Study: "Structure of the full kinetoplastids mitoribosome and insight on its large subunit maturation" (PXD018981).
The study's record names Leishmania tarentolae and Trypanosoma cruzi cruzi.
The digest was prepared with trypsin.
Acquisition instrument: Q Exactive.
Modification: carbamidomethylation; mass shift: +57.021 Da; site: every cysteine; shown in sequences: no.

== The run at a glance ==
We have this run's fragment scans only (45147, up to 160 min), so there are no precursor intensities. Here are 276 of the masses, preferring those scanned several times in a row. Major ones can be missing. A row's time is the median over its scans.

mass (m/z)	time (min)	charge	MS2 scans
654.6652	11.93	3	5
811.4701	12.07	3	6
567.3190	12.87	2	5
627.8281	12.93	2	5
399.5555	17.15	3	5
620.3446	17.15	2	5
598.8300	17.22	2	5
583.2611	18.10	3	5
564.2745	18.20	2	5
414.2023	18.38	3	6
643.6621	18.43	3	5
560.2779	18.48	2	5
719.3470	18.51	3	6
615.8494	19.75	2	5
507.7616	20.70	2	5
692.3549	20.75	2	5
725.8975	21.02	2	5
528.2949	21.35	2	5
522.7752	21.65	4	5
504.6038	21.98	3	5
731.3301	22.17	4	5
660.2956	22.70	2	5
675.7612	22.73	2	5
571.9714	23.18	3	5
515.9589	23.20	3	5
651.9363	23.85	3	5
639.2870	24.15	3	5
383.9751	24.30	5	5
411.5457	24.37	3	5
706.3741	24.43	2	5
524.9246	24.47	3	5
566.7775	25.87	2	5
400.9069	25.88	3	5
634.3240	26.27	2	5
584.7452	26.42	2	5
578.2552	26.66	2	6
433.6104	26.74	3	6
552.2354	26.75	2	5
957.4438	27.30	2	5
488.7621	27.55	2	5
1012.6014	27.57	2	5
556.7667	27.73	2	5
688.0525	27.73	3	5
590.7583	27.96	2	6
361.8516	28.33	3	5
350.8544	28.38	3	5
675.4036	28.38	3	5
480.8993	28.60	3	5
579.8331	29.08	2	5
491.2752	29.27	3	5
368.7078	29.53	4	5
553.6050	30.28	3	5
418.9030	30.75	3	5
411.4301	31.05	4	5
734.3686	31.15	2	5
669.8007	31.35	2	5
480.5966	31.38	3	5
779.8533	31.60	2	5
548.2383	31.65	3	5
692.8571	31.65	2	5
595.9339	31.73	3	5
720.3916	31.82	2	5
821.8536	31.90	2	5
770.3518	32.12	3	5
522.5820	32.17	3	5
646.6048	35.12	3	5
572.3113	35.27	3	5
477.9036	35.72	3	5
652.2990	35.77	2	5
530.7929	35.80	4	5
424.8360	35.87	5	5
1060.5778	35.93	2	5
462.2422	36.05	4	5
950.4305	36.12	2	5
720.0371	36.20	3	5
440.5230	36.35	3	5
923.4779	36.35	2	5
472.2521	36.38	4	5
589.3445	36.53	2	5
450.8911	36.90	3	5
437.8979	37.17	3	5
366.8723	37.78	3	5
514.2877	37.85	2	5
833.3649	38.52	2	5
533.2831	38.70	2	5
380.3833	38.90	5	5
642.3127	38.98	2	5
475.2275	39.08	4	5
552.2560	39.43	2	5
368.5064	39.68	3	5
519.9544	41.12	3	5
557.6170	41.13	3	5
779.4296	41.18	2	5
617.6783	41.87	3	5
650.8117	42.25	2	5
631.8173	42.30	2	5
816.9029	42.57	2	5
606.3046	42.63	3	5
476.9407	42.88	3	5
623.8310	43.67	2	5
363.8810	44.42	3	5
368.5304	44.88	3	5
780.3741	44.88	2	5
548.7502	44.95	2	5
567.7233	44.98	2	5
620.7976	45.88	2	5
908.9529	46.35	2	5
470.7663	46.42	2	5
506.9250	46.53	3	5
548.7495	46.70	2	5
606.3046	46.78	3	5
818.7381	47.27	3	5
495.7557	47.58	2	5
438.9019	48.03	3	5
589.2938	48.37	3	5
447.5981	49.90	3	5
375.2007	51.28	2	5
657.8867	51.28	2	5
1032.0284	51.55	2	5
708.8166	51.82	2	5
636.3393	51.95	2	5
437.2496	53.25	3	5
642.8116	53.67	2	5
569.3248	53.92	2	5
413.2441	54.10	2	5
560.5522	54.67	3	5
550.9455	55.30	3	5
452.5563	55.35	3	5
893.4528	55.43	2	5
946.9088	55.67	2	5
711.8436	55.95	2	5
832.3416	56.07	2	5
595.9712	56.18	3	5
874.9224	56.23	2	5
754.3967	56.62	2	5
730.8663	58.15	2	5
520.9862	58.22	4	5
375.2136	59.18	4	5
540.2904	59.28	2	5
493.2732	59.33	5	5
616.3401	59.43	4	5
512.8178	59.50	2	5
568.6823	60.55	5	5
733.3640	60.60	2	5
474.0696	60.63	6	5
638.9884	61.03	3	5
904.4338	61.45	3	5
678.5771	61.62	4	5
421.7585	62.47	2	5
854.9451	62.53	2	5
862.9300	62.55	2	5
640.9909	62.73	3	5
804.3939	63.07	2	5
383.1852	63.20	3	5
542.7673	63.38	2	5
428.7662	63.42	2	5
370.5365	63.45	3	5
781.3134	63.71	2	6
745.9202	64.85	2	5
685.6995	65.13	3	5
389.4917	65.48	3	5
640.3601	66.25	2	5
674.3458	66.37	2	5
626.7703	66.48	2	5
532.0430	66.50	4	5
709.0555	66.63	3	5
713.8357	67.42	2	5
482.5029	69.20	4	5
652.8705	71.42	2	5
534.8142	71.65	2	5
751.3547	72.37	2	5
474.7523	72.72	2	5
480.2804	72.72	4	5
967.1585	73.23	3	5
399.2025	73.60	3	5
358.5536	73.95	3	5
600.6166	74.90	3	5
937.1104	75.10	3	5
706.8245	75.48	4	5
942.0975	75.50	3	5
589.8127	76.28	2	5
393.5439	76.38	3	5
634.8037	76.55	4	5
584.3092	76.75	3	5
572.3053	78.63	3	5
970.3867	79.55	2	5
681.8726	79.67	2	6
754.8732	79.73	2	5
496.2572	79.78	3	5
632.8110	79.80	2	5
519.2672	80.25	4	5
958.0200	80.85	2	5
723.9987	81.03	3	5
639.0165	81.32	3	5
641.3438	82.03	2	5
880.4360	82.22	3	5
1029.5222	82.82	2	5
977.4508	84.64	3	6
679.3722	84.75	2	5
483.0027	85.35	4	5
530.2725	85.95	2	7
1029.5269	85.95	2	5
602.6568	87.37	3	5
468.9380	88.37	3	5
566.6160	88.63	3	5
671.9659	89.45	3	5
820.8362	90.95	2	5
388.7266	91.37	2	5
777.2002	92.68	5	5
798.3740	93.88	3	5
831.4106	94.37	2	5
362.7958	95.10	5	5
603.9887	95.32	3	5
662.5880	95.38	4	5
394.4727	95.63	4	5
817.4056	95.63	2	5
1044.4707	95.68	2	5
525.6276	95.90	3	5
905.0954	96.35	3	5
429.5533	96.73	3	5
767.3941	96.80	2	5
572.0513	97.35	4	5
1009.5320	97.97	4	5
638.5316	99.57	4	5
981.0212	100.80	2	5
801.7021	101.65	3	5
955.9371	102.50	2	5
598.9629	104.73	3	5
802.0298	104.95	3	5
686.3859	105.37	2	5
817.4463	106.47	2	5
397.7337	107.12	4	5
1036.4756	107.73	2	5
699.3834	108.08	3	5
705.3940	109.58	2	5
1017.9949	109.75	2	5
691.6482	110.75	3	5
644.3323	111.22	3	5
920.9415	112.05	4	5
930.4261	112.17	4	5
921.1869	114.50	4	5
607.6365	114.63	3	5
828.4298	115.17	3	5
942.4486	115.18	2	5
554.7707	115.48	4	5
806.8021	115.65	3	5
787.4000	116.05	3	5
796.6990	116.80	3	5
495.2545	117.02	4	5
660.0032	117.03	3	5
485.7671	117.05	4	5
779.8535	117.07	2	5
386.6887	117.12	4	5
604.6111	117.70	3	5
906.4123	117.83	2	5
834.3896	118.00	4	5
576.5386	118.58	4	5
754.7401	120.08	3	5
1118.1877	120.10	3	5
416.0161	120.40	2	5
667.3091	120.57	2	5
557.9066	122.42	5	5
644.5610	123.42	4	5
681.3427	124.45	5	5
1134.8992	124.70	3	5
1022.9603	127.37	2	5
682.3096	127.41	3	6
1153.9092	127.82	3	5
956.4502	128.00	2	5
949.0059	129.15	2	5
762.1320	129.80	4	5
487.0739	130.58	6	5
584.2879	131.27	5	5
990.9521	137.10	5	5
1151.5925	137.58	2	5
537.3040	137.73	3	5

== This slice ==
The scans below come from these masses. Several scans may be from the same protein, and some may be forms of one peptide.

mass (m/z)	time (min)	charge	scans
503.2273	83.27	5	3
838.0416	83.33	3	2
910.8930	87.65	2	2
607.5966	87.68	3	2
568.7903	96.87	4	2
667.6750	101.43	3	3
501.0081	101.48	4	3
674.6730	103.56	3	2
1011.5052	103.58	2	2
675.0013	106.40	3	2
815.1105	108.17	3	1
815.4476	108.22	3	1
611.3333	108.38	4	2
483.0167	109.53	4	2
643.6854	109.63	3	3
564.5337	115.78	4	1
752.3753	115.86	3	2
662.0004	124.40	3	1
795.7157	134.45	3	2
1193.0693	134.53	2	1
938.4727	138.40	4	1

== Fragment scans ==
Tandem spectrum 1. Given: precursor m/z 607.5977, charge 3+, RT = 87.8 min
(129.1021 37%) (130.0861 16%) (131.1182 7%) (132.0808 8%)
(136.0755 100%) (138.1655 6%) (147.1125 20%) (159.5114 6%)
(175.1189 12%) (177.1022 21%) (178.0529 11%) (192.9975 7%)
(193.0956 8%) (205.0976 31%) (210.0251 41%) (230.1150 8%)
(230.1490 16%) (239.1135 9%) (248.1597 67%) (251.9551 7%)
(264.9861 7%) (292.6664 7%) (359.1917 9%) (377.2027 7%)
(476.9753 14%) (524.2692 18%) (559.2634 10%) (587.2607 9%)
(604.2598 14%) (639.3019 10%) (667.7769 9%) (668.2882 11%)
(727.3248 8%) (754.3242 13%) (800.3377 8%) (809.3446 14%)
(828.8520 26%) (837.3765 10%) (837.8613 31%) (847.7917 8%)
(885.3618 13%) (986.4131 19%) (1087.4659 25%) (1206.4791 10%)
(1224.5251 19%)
Matched peaks:
147.11	y1 +K
248.16	y2 +T
377.20	y3 +E
524.27	y4 +F
639.30	y5 +D
754.32	y6 +D
885.36	y7 +M
986.41	y8 +T
1087.47	y9 +T
1224.53	y10 +H
727.32	y12(2+) +TQ
205.10	b2 +FG
129.10	y1-H2O
130.09	y1-NH3
230.15	y2-H2O
359.19	y3-H2O
604.26	y10-NH3(2+)
667.78	y11-H2O(2+)
668.29	y11-NH3(2+)
800.34	y13-NH3(2+)
828.85	y14-NH3(2+)
177.10	a2
230.12	internal TQ
239.11	internal HT
136.08	immonium Y
Candidates, best first:
1. FGYTQHTTMDDFETK	99%

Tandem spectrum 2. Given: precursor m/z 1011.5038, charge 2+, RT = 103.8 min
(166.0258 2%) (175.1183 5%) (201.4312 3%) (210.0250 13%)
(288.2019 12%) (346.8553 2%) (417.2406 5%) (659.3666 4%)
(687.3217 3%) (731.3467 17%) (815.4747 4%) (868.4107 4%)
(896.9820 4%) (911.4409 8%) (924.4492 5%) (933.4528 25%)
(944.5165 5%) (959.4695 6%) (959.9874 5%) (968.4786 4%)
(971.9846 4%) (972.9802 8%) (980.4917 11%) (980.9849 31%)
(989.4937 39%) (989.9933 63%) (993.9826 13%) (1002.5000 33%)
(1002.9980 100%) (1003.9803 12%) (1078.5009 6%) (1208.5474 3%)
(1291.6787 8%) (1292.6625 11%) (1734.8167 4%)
Matched peaks:
175.12	y1 +R
288.20	y2 +L
417.24	y3 +E
659.37	y5 +LE
815.47	y6 +R
944.52	y7 +E
1291.68	y10 +FAE
731.35	b6
1078.50	b9 +FAE
1734.82	b14
924.45	b15(2+) +L
1002.50	p-H2O(2+)
1003.00	p-NH3(2+)
Candidates, best first:
1. TPFRNDFAEERLEELR	90%

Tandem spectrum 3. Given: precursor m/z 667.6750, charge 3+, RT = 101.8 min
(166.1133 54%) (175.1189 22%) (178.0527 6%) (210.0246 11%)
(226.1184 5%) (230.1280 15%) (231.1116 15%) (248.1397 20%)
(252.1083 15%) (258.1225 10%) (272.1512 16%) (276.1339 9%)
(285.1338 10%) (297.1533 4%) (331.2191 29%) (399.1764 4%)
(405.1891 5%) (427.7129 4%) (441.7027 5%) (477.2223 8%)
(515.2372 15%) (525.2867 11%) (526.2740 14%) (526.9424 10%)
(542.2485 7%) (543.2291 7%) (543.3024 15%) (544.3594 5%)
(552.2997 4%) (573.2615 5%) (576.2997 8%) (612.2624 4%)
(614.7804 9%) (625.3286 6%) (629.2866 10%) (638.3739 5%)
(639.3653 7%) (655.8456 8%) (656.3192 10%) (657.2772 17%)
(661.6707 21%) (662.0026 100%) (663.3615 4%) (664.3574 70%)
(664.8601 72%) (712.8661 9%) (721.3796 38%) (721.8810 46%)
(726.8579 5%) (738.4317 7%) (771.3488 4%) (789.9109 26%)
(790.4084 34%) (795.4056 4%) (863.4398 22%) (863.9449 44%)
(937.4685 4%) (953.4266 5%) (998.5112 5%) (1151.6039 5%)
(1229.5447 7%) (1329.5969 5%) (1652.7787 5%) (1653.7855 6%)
Matched peaks:
175.12	y1 +R
331.22	y2 +R
166.11	y2(2+)
543.30	y4 +PD
272.15	y4(2+)
664.36	y11(2+)
721.38	y12(2+) +N
789.91	y13(2+) +H
526.94	y13(3+)
863.44	y14(2+) +F
276.13	b2 +QF
771.35	b6
525.29	y4-H2O
526.27	y4-NH3
638.37	y5-H2O
738.43	y6-NH3
655.85	y11-NH3(2+)
712.87	y12-NH3(2+)
258.12	b2-H2O
405.19	b3-H2O
542.25	b4-H2O
543.23	b4-NH3
657.28	b5-NH3
441.70	b7-NH3(2+)
953.43	b8-NH3
1229.54	b10-NH3
614.78	b10-H2O(2+)
1652.78	b14-H2O
248.14	a2
661.67	p-H2O(3+)
662.00	p-NH3(3+)
226.12	internal PQ
252.11	internal HN
285.13	internal FH
297.15	internal PQA
399.18	internal FHN
477.22	internal HNPQ
573.26	internal PQAFE
664.86	y11(2+) M+1
721.88	y12(2+) M+1
790.41	y13(2+) M+1
863.94	y14(2+) M+1
1653.79	b14-H2O M+1
Candidates, best first:
1. QFFHNPQAFEVIPDRR	99%

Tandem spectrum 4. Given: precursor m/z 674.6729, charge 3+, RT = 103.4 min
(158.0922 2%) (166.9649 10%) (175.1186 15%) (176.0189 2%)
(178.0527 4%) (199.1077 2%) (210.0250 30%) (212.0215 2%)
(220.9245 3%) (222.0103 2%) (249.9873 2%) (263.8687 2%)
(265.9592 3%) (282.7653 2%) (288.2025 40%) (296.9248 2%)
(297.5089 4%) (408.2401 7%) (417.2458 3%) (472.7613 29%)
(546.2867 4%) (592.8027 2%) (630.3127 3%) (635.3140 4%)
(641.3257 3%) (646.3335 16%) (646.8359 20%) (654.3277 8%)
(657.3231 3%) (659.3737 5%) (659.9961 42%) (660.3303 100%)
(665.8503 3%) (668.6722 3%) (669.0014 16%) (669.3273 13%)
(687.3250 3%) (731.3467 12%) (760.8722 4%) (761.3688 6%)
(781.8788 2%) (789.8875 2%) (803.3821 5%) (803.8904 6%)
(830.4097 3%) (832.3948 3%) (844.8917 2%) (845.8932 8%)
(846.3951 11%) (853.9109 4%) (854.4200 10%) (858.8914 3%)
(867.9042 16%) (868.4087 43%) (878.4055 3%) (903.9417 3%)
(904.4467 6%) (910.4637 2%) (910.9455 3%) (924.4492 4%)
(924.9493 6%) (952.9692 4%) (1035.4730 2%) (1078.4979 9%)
Same neutral mass as scan 2, at another charge and at about the same time. Shared peaks include that scan's b6, b9, b15(2+), y1, y2, y3 and y5.
Matched peaks:
175.12	y1 +R
288.20	y2 +L
417.25	y3 +E
546.29	y4 +E
659.37	y5 +L
408.24	y6(2+) +R
472.76	y7(2+) +E
646.33	y10(2+) +FAE
760.87	y12(2+) +ND
199.11	b2 +TP
731.35	b6
878.41	b7 +F
1078.50	b9 +AE
803.38	b13(2+)
867.90	b14(2+) +E
924.45	b15(2+) +L
158.09	y1-NH3
830.41	y13-NH3(2+)
903.94	y14-NH3(2+)
858.89	b14-H2O(2+)
668.67	p-H2O(3+)
669.00	p-NH3(3+)
646.84	y10(2+) M+1
761.37	y12(2+) M+1
803.89	b13(2+) M+1
904.45	y14-NH3(2+) M+1
924.95	b15(2+) M+1
Candidates, best first:
1. TPFRNDFAEERLEELR	99%

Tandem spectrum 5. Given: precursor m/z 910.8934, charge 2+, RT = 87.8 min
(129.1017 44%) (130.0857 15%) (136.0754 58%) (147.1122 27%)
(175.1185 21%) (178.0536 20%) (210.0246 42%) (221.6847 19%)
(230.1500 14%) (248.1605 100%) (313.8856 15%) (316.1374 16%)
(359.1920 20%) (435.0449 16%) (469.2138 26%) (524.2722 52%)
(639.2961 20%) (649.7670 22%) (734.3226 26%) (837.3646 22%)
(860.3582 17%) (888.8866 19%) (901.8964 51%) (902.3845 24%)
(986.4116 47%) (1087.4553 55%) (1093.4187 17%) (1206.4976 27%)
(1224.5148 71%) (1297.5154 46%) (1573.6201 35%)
The same neutral mass as scan 1, at another charge and at about the same time. Recurring here: that scan's y1, y2, y4, y5, y8, y9 and y10.
Matched peaks:
147.11	y1 +K
248.16	y2 +T
524.27	y4 +FE
639.30	y5 +D
986.41	y8 +TMD
1087.46	y9 +T
1224.51	y10 +H
837.36	y14(2+)
469.21	b4
734.32	b6 +QH
1297.52	b11
1573.62	b13 +FE
129.10	y1-H2O
130.09	y1-NH3
230.15	y2-H2O
359.19	y3-H2O
1206.50	y10-H2O
901.90	p-H2O(2+)
902.38	p-NH3(2+)
136.08	immonium Y
Candidates, best first:
1. FGYTQHTTMDDFETK	99%

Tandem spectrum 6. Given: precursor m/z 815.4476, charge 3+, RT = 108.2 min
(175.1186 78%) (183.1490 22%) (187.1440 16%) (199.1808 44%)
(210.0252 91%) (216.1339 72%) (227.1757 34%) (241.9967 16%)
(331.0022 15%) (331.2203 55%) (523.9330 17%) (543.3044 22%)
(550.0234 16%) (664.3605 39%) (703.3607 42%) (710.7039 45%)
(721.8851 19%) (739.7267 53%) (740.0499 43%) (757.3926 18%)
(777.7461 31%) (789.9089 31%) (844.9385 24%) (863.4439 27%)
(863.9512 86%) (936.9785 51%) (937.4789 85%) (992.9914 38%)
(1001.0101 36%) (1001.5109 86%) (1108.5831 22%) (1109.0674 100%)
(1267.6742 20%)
Matched peaks:
175.12	y1 +R
331.22	y2 +R
543.30	y4 +PD
664.36	y11(2+)
789.91	y13(2+) +HN
863.44	y14(2+) +F
936.98	y15(2+) +F
1001.01	y16(2+) +Q
1108.58	y18(2+) +SK
227.18	b2 +LL
199.18	a2
863.95	y14(2+) M+1
937.48	y15(2+) M+1
1001.51	y16(2+) M+1
Candidates, best first:
1. LLSKQFFHNPQAFEVIPDRR via the M+2 peak	90%

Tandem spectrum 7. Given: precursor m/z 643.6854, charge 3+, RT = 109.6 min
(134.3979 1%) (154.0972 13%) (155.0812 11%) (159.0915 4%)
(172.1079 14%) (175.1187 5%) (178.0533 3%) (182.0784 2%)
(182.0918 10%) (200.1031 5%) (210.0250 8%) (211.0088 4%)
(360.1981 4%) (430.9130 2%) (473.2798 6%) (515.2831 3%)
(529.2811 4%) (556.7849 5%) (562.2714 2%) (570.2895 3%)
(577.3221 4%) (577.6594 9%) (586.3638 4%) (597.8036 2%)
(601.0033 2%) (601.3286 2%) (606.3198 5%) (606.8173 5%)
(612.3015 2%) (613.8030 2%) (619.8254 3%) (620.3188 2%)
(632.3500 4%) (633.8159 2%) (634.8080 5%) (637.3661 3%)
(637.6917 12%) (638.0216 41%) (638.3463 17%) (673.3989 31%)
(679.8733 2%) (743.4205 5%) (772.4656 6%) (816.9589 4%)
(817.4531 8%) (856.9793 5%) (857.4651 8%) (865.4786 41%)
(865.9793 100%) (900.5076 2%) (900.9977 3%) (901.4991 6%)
Matched peaks:
175.12	y1 +R
360.20	y3 +QG
473.28	y4 +I
586.36	y5 +L
673.40	y6 +S
772.47	y7 +V
601.33	y10(2+) +ENW
743.42	y12(2+) +KR
816.96	y13(2+) +F
865.48	y14(2+) +P
577.32	y14(3+)
901.00	y15(2+) +A
601.00	y15(3+)
200.10	b2 +QA
857.47	b7
856.98	y14-NH3(2+)
182.09	b2-H2O
570.29	b9-H2O(2+)
619.83	b10-H2O(2+)
620.32	b10-NH3(2+)
172.11	a2
637.69	p-H2O(3+)
638.02	p-NH3(3+)
159.09	immonium W
901.50	y15(2+) M+1
Candidates, best first:
1. QAPFKRENWVSLIQGR	99%

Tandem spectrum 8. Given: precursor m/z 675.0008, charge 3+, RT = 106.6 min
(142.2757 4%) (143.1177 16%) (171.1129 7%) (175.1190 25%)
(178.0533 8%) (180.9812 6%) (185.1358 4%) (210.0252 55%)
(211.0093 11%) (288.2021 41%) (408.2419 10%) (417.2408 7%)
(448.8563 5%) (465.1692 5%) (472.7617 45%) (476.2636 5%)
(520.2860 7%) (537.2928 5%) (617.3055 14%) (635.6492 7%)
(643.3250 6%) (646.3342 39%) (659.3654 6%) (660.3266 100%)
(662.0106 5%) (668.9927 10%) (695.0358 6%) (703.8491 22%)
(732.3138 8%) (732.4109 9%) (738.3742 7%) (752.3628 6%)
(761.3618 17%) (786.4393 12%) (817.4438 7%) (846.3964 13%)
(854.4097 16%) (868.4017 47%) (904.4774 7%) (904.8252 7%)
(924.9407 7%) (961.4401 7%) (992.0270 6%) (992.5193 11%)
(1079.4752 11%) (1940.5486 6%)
Against scan 4, the neutral mass is about 0.98 Da heavier. The peaks in common include that scan's y1, y2, y3, y5, y6(2+), y7(2+) and y10(2+). Moved by the same mass, divided by the ion's charge: scan 4's b9 to 1079.48, b14(2+) to 868.40, b15(2+) to 924.94, y12(2+) to 761.36.
Matched peaks:
175.12	y1 +R
288.20	y2 +L
417.24	y3 +E
659.37	y5 +LE
408.24	y6(2+) +R
472.76	y7(2+) +E
646.33	y10(2+) +FAE
703.85	y11(2+) +D
761.36	y12(2+) +N[Deamidated]
617.31	b5
1079.48	b9
868.40	b14(2+)
924.94	b15(2+) +L
752.36	y12-H2O(2+)
171.11	a2
668.99	p-H2O(3+)
Candidates, best first:
1. TPFRN[Deamidated]DFAEERLEELR	99%

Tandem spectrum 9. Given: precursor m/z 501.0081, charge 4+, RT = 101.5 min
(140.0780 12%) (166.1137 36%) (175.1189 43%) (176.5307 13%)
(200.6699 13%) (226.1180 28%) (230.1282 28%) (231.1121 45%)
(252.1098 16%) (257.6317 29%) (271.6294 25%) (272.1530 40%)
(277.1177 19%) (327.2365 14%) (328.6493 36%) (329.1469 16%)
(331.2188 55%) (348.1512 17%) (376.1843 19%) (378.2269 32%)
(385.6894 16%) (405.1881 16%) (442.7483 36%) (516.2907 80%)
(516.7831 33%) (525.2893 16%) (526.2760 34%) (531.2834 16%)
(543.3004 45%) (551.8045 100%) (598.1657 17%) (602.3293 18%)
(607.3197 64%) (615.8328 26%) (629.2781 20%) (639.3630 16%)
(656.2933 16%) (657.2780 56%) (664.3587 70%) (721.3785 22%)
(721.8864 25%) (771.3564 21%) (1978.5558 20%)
The same neutral mass as scan 3, at another charge and at about the same time. Recurring here: scan 3's b6, y1, y2, y2(2+), y4, y4(2+), y11(2+) and y12(2+).
Matched peaks:
175.12	y1 +R
331.22	y2 +R
166.11	y2(2+)
543.30	y4 +PD
272.15	y4(2+)
378.23	y6(2+) +VI
442.75	y7(2+) +E
516.29	y8(2+) +F
551.80	y9(2+) +A
615.83	y10(2+) +Q
664.36	y11(2+) +P
721.38	y12(2+) +N
771.36	b6
525.29	y4-H2O
526.28	y4-NH3
639.36	y5-NH3
607.32	y10-NH3(2+)
405.19	b3-H2O
271.63	b4-H2O(2+)
656.29	b5-H2O
657.28	b5-NH3
328.65	b5-H2O(2+)
329.15	b5-NH3(2+)
226.12	internal PQ
252.11	internal HN
277.12	internal FE
376.18	internal FEV
721.89	y12(2+) M+1
Candidates, best first:
1. QFFHNPQAFEVIPDRR	99%

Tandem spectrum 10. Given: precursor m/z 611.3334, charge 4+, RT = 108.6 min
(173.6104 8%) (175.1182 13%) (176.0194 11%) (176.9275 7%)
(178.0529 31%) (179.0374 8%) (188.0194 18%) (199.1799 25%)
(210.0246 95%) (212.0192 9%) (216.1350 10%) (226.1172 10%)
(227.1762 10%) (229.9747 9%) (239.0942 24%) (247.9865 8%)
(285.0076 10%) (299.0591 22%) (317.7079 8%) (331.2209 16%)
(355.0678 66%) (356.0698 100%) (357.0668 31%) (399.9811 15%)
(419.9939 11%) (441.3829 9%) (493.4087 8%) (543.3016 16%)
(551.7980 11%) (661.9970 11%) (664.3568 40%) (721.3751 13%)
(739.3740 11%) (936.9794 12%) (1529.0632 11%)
Relative to scan 9, the neutral mass is about 441.30 Da heavier. Shared peaks include that scan's y1, y2, y4, y9(2+), y11(2+) and y12(2+).
Matched peaks:
175.12	y1 +R
331.22	y2 +R
543.30	y4 +PD
551.80	y9(2+)
664.36	y11(2+) +PQ
721.38	y12(2+) +N
936.98	y15(2+) +FFH
739.37	y18(3+) +SKQ
227.18	b2 +LL
199.18	a2
Candidates, best first:
1. LLSKQFFHNPQAFEVIPDRR	90%

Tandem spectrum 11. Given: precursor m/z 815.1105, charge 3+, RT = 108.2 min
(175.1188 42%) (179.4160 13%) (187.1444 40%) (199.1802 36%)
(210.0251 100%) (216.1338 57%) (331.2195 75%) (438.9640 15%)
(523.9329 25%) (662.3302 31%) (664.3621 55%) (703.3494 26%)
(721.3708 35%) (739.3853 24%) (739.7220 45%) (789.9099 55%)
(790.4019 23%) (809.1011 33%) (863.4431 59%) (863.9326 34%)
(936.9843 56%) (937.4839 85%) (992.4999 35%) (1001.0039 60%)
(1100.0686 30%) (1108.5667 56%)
Matched peaks:
175.12	y1 +R
331.22	y2 +R
664.36	y11(2+)
721.37	y12(2+) +N
789.91	y13(2+) +H
863.44	y14(2+) +F
936.98	y15(2+) +F
1001.00	y16(2+) +Q
1108.57	y18(2+) +SK
739.39	y18(3+)
992.50	y16-NH3(2+)
1100.07	y18-NH3(2+)
199.18	a2
809.10	p-NH3(3+)
216.13	internal SK
739.72	y18(3+) M+1
937.48	y15(2+) M+1
Candidates, best first:
1. LLSKQFFHNPQAFEVIPDRR via the M+1 peak	90%

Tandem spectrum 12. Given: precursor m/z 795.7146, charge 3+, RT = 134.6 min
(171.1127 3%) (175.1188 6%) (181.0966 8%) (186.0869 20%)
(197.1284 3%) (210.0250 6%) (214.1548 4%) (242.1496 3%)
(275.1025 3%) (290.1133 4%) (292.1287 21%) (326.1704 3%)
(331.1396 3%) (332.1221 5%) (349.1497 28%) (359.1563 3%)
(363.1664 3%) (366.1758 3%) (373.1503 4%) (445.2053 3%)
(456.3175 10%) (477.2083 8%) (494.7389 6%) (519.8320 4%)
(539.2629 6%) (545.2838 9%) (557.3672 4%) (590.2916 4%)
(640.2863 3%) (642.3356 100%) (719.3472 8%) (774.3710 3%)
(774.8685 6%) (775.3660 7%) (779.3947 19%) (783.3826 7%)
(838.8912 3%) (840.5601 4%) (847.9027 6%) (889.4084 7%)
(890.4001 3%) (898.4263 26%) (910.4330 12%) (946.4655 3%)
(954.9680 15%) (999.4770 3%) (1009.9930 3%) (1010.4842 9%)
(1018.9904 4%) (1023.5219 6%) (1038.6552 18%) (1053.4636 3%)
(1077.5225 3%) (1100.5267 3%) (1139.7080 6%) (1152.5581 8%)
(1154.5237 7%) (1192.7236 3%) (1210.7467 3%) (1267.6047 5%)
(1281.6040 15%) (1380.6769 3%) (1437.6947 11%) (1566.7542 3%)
Matched peaks:
175.12	y1 +R
545.28	y4 +PSW
642.34	y5 +P
779.39	y6 +H
910.43	y7 +M
1023.52	y8 +L
1152.56	y9 +E
1281.60	y10 +E
1380.68	y11 +V
1437.69	y12 +G
719.35	y12(2+)
783.38	y13(2+) +Q
847.90	y14(2+) +E
898.43	y15(2+) +T
954.97	y16(2+) +I
1018.99	y17(2+) +Q
1100.53	y18(2+) +Y
186.09	b2 +NA
349.15	b3 +Y
477.21	b4 +Q
590.29	b5 +I
774.37	y13-H2O(2+)
774.87	y13-NH3(2+)
838.89	y14-H2O(2+)
1009.99	y17-H2O(2+)
1010.48	y17-NH3(2+)
331.14	b3-H2O
332.12	b3-NH3
214.15	internal QI-CO
242.15	internal QI
359.16	internal TEQ
363.17	internal AYQ
775.37	y13-NH3(2+) M+1
Candidates, best first:
1. NAYQITEQGVEELMHPPSWR	99%
Looks chimeric with: QYNTVDVSVAVATPTGLITPIVK/3 at m/z 796.11, with b2 292.13, y4 456.32, y5 557.37, y8 840.56, y10 1038.66, b10 1077.52, y11 1139.71, y12 1210.75

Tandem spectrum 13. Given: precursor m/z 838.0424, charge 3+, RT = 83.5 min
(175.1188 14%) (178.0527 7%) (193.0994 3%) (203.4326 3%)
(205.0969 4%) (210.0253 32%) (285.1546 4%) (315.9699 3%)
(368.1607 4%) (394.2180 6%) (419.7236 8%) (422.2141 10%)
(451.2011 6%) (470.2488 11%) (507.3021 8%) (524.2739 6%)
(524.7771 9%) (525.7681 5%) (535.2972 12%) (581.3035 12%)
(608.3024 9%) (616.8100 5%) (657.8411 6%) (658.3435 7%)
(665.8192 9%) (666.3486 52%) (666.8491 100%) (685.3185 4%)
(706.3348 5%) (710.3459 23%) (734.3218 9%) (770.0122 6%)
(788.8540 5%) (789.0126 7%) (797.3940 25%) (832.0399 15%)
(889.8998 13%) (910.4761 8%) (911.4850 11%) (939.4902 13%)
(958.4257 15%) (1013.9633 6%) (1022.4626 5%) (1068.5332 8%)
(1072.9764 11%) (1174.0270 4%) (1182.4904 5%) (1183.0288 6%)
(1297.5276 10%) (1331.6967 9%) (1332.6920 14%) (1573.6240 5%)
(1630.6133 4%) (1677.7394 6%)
Compared with scan 5, this peptide measures about 691.33 Da heavier. Recurring here: that scan's b6, b11 and b13. Moved by the same mass, divided by the ion's charge: scan 5's y2 to 939.49 (y7 here), y8 to 1677.74 (y13 here), y14(2+) to 1183.03 (y19(2+) here).
Matched peaks:
175.12	y1 +R
581.30	y4 +YKD
710.35	y5 +E
419.72	y6(2+) +K
939.49	y7 +T
470.25	y7(2+)
1068.53	y8 +E
608.30	y9(2+) +F
665.82	y10(2+) +D
788.85	y12(2+) +MD
1677.74	y13 +T
889.90	y14(2+) +T
958.43	y15(2+) +H
1022.46	y16(2+) +Q
1072.98	y17(2+) +T
770.01	y18(3+) +Y
1183.03	y19(2+) +G
789.01	y19(3+)
205.10	b2 +FG
368.16	b3 +Y
734.32	b6 +TQH
1182.49	b10
1297.53	b11 +D
1573.62	b13 +FE
525.77	y8-H2O(2+)
1174.03	y19-H2O(2+)
451.20	b4-H2O
706.33	a6
832.04	p-H2O(3+)
Candidates, best first:
1. FGYTQHTTMDDFETKEYKDR	99%

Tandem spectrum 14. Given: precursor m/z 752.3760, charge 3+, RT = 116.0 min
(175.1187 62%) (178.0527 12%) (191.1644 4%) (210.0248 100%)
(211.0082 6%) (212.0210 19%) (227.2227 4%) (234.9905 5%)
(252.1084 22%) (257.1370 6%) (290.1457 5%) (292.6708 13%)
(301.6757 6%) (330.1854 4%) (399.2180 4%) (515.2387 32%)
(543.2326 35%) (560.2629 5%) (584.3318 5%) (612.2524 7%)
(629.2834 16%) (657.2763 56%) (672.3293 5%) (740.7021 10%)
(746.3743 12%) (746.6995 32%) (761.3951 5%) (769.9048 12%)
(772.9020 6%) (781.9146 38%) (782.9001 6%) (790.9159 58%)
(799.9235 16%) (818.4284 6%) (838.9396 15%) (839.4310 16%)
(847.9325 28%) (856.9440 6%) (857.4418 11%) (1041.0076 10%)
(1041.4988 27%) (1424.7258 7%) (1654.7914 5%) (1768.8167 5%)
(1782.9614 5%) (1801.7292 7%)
Matched peaks:
175.12	y1 +R
290.15	y2 +D
301.68	y4(2+) +RR
799.92	y13(2+)
856.94	y14(2+) +N
543.23	b4
657.28	b5 +N
1041.01	b17(2+)
584.33	y4-H2O
292.67	y4-H2O(2+)
790.92	y13-H2O(2+)
847.93	y14-H2O(2+)
515.24	a4
629.28	a5
746.37	p-H2O(3+)
746.70	p-NH3(3+)
252.11	internal HN
672.33	internal PQAFEV
857.44	y14(2+) M+1
Candidates, best first:
1. [Gln->pyro-Glu]-QFFHNPQAFEVIPDRRDR	90%

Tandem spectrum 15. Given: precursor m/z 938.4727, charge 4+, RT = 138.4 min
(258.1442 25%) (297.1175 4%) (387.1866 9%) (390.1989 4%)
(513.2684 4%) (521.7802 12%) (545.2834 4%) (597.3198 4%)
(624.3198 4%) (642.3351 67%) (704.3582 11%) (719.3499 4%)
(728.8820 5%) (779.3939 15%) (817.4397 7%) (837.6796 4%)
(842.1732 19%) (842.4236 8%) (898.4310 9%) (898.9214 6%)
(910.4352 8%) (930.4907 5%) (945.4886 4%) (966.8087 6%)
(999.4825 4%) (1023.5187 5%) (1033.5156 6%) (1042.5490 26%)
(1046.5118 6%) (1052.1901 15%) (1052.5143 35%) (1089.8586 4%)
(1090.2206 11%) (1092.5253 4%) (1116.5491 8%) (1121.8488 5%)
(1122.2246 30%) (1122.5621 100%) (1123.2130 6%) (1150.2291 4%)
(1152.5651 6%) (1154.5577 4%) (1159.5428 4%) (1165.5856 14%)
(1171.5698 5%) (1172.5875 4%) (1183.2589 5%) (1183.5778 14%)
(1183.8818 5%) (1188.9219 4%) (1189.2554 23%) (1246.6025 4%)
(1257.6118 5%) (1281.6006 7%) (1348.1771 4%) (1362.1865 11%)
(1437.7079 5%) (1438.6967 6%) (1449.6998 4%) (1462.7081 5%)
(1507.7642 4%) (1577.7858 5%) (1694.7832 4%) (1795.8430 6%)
Relative to scan 12, this peptide measures about 1365.74 Da heavier. Shared peaks include that scan's y6, y7, y8, y9, y10, y12, y12(2+) and y15(2+).
Matched peaks:
545.28	y4
642.34	y5 +P
779.39	y6 +H
390.20	y6(2+)
910.44	y7 +M
1023.52	y8 +L
1152.57	y9 +E
1281.60	y10 +E
1437.71	y12 +GV
719.35	y12(2+)
1694.78	y14 +EQ
1795.84	y15 +T
898.43	y15(2+)
999.48	y25(3+)
1577.79	y27(2+) +GT
1052.19	y27(3+)
1089.86	y28(3+) +I
1122.22	y29(3+) +P
1188.92	y31(3+) +AE
258.14	b3 +SVA
387.19	b4 +E
597.32	b6 +PI
624.32	y5-H2O
1122.56	y29(3+) M+1
Candidates, best first:
1. SVAEPIGTVEQVRNAYQITEQGVEELMHPPSWR	99%

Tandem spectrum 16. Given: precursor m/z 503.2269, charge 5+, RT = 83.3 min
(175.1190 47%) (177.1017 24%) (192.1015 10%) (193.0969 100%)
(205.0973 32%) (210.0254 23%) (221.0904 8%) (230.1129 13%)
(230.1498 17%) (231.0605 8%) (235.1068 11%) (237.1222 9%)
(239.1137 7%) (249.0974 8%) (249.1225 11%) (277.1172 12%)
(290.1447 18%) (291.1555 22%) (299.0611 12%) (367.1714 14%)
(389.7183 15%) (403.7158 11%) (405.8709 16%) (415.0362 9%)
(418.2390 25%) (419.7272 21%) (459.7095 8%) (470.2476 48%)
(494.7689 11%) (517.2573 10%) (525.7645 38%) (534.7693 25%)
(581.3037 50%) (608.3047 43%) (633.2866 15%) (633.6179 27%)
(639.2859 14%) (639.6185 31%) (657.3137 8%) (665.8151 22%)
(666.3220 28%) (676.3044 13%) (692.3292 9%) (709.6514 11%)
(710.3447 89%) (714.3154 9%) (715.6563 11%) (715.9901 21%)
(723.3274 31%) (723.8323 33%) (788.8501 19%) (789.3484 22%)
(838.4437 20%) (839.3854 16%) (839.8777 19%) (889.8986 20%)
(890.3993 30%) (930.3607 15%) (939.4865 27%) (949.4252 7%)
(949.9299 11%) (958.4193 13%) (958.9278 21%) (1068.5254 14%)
Same neutral mass as scan 13, in a different charge state and at about the same time. Shared peaks include scan 13's y7, y7(2+), y8, y9(2+), y10(2+), y12(2+), y14(2+) and y15(2+).
Matched peaks:
175.12	y1 +R
290.14	y2 +D
418.24	y3 +K
581.30	y4 +Y
291.16	y4(2+)
710.34	y5 +E
838.44	y6 +K
419.73	y6(2+)
939.49	y7 +T
470.25	y7(2+)
1068.53	y8 +E
534.77	y8(2+)
608.30	y9(2+) +F
405.87	y9(3+)
665.82	y10(2+) +D
723.33	y11(2+) +D
788.85	y12(2+) +M
889.90	y14(2+) +TT
958.42	y15(2+) +H
639.29	y15(3+)
715.66	y17(3+) +TQ
205.10	b2 +FG
692.33	y5-H2O
525.76	y8-H2O(2+)
949.43	y15-H2O(2+)
459.71	b8-H2O(2+)
177.10	a2
193.10	internal GY-CO
221.09	internal GY
230.11	internal TQ
230.15	internal TK
231.06	internal DD
239.11	internal HT
249.12	internal FE-CO
277.12	internal FE
367.17	internal TQH
639.62	y15(3+) M+1
666.32	y10(2+) M+1
715.99	y17(3+) M+1
723.83	y11(2+) M+1
789.35	y12(2+) M+1
890.40	y14(2+) M+1
949.93	y15-H2O(2+) M+1
958.93	y15(2+) M+1
Candidates, best first:
1. FGYTQHTTMDDFETKEYKDR	99%

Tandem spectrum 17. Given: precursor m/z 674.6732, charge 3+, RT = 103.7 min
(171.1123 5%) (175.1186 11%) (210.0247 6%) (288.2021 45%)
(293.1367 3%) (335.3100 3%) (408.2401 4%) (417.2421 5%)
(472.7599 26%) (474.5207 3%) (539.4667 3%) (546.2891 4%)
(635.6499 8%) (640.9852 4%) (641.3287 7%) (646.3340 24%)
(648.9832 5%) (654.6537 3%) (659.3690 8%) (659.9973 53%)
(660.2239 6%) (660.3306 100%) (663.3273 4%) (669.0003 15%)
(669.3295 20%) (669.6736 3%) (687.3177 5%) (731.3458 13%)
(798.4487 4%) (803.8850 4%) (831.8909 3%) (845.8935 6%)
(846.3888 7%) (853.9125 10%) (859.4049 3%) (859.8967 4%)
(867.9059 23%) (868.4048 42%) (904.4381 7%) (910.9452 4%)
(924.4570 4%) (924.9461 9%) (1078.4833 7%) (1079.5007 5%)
The same precursor as scan 4 and at about the same time. Shared peaks include scan 4's y1, y2, y3, y4, y5, y6(2+), y7(2+) and y10(2+).
Matched peaks:
175.12	y1 +R
288.20	y2 +L
417.24	y3 +E
546.29	y4 +E
659.37	y5 +L
408.24	y6(2+) +R
472.76	y7(2+) +E
646.33	y10(2+) +FAE
640.99	y15(3+)
731.35	b6
1078.48	b9 +FAE
867.91	b14(2+)
924.46	b15(2+) +L
798.45	y6-NH3
171.11	a2
669.00	p-NH3(3+)
669.33	p-NH3(3+) M+1
868.40	b14(2+) M+1
Candidates, best first:
1. TPFRNDFAEERLEELR	99%

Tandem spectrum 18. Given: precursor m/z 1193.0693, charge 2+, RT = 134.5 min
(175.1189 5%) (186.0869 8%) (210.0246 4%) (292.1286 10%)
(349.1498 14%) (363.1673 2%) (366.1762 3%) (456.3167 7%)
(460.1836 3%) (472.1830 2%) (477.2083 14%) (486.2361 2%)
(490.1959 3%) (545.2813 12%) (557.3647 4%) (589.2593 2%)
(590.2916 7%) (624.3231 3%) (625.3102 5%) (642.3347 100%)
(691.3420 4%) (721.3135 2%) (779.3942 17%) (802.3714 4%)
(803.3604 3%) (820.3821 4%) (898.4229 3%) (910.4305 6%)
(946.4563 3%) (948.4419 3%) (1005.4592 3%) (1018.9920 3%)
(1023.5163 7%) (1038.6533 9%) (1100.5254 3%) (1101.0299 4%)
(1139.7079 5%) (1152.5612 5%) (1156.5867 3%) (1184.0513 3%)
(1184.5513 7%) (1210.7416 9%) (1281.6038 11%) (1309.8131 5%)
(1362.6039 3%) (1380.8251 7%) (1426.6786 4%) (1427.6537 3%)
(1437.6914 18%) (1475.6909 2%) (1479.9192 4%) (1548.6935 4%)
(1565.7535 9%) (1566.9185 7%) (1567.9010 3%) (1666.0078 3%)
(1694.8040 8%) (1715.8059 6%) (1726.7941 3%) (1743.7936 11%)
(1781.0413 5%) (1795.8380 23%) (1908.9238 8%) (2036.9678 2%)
The same neutral mass as scan 12, in a different charge state and at about the same time. The peaks in common include scan 12's y7, y8, y9, y10, y12, y15(2+), y17(2+) and y18(2+).
Matched peaks:
175.12	y1 +R
545.28	y4 +PSW
642.33	y5 +P
779.39	y6 +H
910.43	y7 +M
1023.52	y8 +L
1152.56	y9 +E
1281.60	y10 +E
1437.69	y12 +GV
1565.75	y13 +Q
1694.80	y14 +E
1795.84	y15 +T
898.42	y15(2+)
1908.92	y16 +I
2036.97	y17 +Q
1018.99	y17(2+)
1100.53	y18(2+) +Y
186.09	b2 +NA
349.15	b3 +Y
477.21	b4 +Q
590.29	b5 +I
691.34	b6 +T
820.38	b7 +E
948.44	b8 +Q
1005.46	b9 +G
1362.60	b12 +VEE
1475.69	b13 +L
1743.79	b15 +MH
624.32	y5-H2O
625.31	y5-NH3
946.46	y16-NH3(2+)
460.18	b4-NH3
802.37	b7-H2O
803.36	b7-NH3
1715.81	a15
1184.05	p-H2O(2+)
1184.55	p-NH3(2+)
363.17	internal AYQ
1101.03	y18(2+) M+1
Candidates, best first:
1. NAYQITEQGVEELMHPPSWR	99%
Looks chimeric with: QYNTVDVSVAVATPTGLITPIVK/2 at m/z 1193.66, with b2 292.13, y4 456.32, y5 557.36, b6 721.31, y10 1038.65, y11 1139.71, y12 1210.74, y13 1309.81, y15 1479.92, y17 1666.01, y18 1781.04

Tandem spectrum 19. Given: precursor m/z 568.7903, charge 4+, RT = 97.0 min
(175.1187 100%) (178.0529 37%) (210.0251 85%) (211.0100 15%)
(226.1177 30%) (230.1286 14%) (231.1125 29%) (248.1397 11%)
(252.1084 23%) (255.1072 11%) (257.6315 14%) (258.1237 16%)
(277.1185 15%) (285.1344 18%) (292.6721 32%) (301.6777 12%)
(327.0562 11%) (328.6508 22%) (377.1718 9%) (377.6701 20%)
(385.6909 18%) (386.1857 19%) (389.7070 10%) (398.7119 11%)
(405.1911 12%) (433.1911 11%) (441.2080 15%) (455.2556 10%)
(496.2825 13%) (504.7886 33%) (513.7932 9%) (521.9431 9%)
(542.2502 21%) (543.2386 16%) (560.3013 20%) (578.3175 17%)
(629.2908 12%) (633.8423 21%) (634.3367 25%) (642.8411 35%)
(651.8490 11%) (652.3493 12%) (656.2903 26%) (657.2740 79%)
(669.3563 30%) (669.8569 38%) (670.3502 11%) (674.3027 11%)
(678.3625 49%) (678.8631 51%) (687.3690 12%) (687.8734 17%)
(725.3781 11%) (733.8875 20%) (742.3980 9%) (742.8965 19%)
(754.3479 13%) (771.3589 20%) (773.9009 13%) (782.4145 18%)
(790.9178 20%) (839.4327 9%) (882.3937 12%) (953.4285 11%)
Relative to scan 14, the neutral mass is about 17.03 Da heavier. Shared peaks include that scan's y1 and y4(2+). Shifted by that mass: scan 14's b5 to 674.30.
Matched peaks:
175.12	y1 +R
301.68	y4(2+) +RRD
513.79	y8(2+)
578.32	y9(2+) +E
651.85	y10(2+) +F
687.37	y11(2+) +A
674.30	b5
771.36	b6 +P
386.19	b6(2+)
292.67	y4-H2O(2+)
398.71	y6-H2O(2+)
455.26	y7-H2O(2+)
504.79	y8-H2O(2+)
642.84	y10-H2O(2+)
678.36	y11-H2O(2+)
742.40	y12-H2O(2+)
790.92	y13-H2O(2+)
258.12	b2-H2O
405.19	b3-H2O
542.25	b4-H2O
543.24	b4-NH3
656.29	b5-H2O
657.27	b5-NH3
328.65	b5-H2O(2+)
377.67	b6-NH3(2+)
882.39	b7-NH3
441.21	b7-H2O(2+)
953.43	b8-NH3
248.14	a2
226.12	internal PQ
252.11	internal HN
277.12	internal FE
285.13	internal FH
652.35	y10(2+) M+1
678.86	y11-H2O(2+) M+1
687.87	y11(2+) M+1
Candidates, best first:
1. QFFHNPQAFEVIPDRRDR	90%

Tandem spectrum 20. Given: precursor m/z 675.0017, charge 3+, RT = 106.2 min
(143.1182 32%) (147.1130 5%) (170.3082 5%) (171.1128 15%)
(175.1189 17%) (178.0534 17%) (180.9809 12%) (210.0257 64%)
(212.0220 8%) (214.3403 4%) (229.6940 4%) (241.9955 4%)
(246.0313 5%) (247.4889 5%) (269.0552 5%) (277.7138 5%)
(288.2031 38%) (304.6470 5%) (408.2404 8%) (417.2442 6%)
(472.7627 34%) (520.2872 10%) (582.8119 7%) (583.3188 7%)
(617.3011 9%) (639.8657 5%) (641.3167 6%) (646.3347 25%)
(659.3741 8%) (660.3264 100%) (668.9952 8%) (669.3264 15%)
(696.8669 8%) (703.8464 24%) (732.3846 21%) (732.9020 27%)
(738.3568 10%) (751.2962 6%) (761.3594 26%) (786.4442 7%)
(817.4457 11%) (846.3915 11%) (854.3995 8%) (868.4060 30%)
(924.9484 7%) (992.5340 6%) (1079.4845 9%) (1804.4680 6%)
The same precursor as scan 8 and at about the same time. The peaks in common include that scan's y2, y3, y5, y6(2+), y7(2+), y10(2+), y11(2+) and y12(2+).
Matched peaks:
175.12	y1 +R
288.20	y2 +L
417.24	y3 +E
659.37	y5 +LE
408.24	y6(2+) +R
472.76	y7(2+) +E
646.33	y10(2+) +FAE
703.85	y11(2+) +D
761.36	y12(2+) +N[Deamidated]
641.32	y15(3+) +PFR
617.30	b5
1079.48	b9
868.41	b14(2+)
924.95	b15(2+) +L
171.11	a2
669.00	p-H2O(3+)
669.33	p-NH3(3+)
Candidates, best first:
1. TPFRN[Deamidated]DFAEERLEELR	99%

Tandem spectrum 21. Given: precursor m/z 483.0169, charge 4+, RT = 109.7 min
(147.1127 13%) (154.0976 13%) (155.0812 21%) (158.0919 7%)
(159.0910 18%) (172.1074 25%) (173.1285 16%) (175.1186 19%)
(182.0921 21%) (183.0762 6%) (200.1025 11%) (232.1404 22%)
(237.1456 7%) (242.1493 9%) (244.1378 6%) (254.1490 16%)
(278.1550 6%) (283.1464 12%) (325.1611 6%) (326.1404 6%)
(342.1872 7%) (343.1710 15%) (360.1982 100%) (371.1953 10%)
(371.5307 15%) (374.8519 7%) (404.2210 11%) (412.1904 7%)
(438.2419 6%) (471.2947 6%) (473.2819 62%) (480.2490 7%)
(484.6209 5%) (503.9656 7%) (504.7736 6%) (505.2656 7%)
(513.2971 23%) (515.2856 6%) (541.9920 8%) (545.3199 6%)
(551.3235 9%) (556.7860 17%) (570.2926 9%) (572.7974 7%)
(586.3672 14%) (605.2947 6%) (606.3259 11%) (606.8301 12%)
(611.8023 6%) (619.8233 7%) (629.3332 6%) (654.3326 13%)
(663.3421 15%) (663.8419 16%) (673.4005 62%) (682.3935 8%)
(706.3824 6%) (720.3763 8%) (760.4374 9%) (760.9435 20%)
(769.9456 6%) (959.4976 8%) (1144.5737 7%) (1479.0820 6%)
The same neutral mass as scan 7, at another charge and at about the same time. Recurring here: scan 7's b2, y1, y3, y4, y5 and y6.
Matched peaks:
175.12	y1 +R
232.14	y2 +G
360.20	y3 +Q
473.28	y4 +I
237.15	y4(2+)
586.37	y5 +L
673.40	y6 +S
200.10	b2 +QA
158.09	y1-NH3
342.19	y3-H2O
343.17	y3-NH3
182.09	b2-H2O
183.08	b2-NH3
570.29	b9-H2O(2+)
619.82	b10-H2O(2+)
663.34	b11-H2O(2+)
720.38	b12-NH3(2+)
172.11	a2
242.15	internal IQ
159.09	immonium W
663.84	b11-H2O(2+) M+1
Candidates, best first:
1. QAPFKRENWVSLIQGR	90%

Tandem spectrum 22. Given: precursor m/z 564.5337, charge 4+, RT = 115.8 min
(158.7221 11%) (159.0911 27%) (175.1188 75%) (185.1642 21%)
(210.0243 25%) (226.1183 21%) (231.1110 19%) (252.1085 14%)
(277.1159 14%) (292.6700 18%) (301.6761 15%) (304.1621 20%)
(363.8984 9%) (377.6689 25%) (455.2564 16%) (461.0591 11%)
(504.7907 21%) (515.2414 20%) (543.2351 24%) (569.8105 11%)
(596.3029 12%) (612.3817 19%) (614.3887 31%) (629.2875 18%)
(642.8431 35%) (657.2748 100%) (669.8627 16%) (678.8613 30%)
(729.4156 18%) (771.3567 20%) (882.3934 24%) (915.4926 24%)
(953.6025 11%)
Same neutral mass as scan 14, in a different charge state and at about the same time. Shared peaks include scan 14's b4, b5, y1 and y4(2+).
Matched peaks:
175.12	y1 +R
301.68	y4(2+) +RRD
543.24	b4
657.27	b5 +N
377.67	b6(2+) +P
882.39	b7 +Q
292.67	y4-H2O(2+)
455.26	y7-H2O(2+)
504.79	y8-H2O(2+)
569.81	y9-NH3(2+)
642.84	y10-H2O(2+)
678.86	y11-NH3(2+)
231.11	a2
515.24	a4
226.12	internal PQ
252.11	internal HN
277.12	internal FE
Candidates, best first:
1. [Gln->pyro-Glu]-QFFHNPQAFEVIPDRRDR	90%

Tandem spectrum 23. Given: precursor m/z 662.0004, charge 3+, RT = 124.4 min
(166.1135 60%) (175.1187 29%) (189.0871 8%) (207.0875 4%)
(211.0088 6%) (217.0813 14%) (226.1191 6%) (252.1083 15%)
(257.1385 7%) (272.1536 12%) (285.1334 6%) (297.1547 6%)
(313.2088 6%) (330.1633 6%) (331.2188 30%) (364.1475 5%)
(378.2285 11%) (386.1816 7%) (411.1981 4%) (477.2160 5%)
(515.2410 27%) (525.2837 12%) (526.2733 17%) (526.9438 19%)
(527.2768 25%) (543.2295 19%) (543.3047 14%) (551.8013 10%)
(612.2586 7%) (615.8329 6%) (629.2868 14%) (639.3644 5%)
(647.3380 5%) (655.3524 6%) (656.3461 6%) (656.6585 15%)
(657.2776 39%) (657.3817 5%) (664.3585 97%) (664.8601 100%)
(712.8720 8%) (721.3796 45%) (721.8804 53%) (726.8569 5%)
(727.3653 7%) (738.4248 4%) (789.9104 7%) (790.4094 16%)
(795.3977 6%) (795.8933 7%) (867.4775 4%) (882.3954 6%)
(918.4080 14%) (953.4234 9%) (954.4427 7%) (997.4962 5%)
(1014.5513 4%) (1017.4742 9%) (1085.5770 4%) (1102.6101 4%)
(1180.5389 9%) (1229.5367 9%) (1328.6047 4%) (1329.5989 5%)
Against scan 3, this peptide measures about 17.02 Da lighter. The peaks in common include that scan's y2, y2(2+), y4, y4(2+), y11(2+), y12(2+), y13(2+) and y13(3+).
Matched peaks:
175.12	y1 +R
331.22	y2 +R
166.11	y2(2+)
543.30	y4 +PD
272.15	y4(2+)
378.23	y6(2+) +VI
551.80	y9(2+) +AFE
615.83	y10(2+) +Q
664.36	y11(2+) +P
721.38	y12(2+) +N
789.91	y13(2+) +H
526.94	y13(3+)
543.23	b4
657.28	b5 +N
882.40	b7 +PQ
953.42	b8 +A
477.22	b8(2+)
1229.54	b10 +FE
1328.60	b11 +V
313.21	y2-H2O
525.28	y4-H2O
526.27	y4-NH3
738.42	y6-NH3
1085.58	y9-NH3
655.35	y11-H2O(2+)
712.87	y12-NH3(2+)
515.24	a4
629.29	a5
226.12	internal PQ
252.11	internal HN
257.14	internal FH-CO
285.13	internal FH
297.15	internal PQA
411.20	internal NPQA
527.28	y13(3+) M+1
664.86	y11(2+) M+1
721.88	y12(2+) M+1
1329.60	b11 M+1
Candidates, best first:
1. [Gln->pyro-Glu]-QFFHNPQAFEVIPDRR	99%
Looks chimeric with: SELFTDIYVGEQYEHR/3 at m/z 662.65, with b2 217.08, b3 330.16, y7 918.41, y8 1017.47, y9 1180.54

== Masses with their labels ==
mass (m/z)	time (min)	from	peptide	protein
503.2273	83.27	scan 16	FGYTQHTTMDDFETKEYKDR	Uncharacterized protein (A0A7J6YAK2)
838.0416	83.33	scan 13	FGYTQHTTMDDFETKEYKDR	Uncharacterized protein (A0A7J6YAK2)
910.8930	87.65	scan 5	FGYTQHTTMDDFETK	Uncharacterized protein (A0A7J6YAK2)
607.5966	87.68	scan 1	FGYTQHTTMDDFETK	Uncharacterized protein (A0A7J6YAK2)
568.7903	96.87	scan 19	QFFHNPQAFEVIPDRRDR	Uncharacterized protein (A0A7J6YAK2)
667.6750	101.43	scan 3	QFFHNPQAFEVIPDRR	Uncharacterized protein (A0A7J6YAK2)
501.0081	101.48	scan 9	QFFHNPQAFEVIPDRR	Uncharacterized protein (A0A7J6YAK2)
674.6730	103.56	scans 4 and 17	TPFRNDFAEERLEELR	Uncharacterized protein (A0A7J6YAK2)
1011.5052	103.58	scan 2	TPFRNDFAEERLEELR	Uncharacterized protein (A0A7J6YAK2)
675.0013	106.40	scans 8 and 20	TPFRN[Deamidated]DFAEERLEELR	Uncharacterized protein (A0A7J6YAK2)
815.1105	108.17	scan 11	LLSKQFFHNPQAFEVIPDRR via the M+1 peak	Uncharacterized protein (A0A7J6YAK2)
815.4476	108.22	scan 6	LLSKQFFHNPQAFEVIPDRR via the M+2 peak	Uncharacterized protein (A0A7J6YAK2)
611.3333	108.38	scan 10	LLSKQFFHNPQAFEVIPDRR	Uncharacterized protein (A0A7J6YAK2)
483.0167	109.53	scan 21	QAPFKRENWVSLIQGR	Uncharacterized protein (A0A7J6YAK2)
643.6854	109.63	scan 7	QAPFKRENWVSLIQGR	Uncharacterized protein (A0A7J6YAK2)
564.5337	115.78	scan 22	[Gln->pyro-Glu]-QFFHNPQAFEVIPDRRDR	Uncharacterized protein (A0A7J6YAK2)
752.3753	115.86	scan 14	[Gln->pyro-Glu]-QFFHNPQAFEVIPDRRDR	Uncharacterized protein (A0A7J6YAK2)
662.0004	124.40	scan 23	[Gln->pyro-Glu]-QFFHNPQAFEVIPDRR	Uncharacterized protein (A0A7J6YAK2)
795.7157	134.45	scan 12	NAYQITEQGVEELMHPPSWR	Uncharacterized protein (A0A7J6YAK2)
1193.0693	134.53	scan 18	NAYQITEQGVEELMHPPSWR	Uncharacterized protein (A0A7J6YAK2)
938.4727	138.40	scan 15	SVAEPIGTVEQVRNAYQITEQGVEELMHPPSWR	Uncharacterized protein (A0A7J6YAK2)

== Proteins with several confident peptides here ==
- Scans 1, 2, 3, 4, 5, 6, 7, 8, 9, 10, 11, 12, 13, 14, 15, 16, 17, 18, 19, 20, 21, 22 and 23: 9 peptides of Uncharacterized protein (ECC02_003325, A0A7J6YAK2, Trypanosoma cruzi). These scans cover residues 829-893 and 901-942 of its 1827 residues.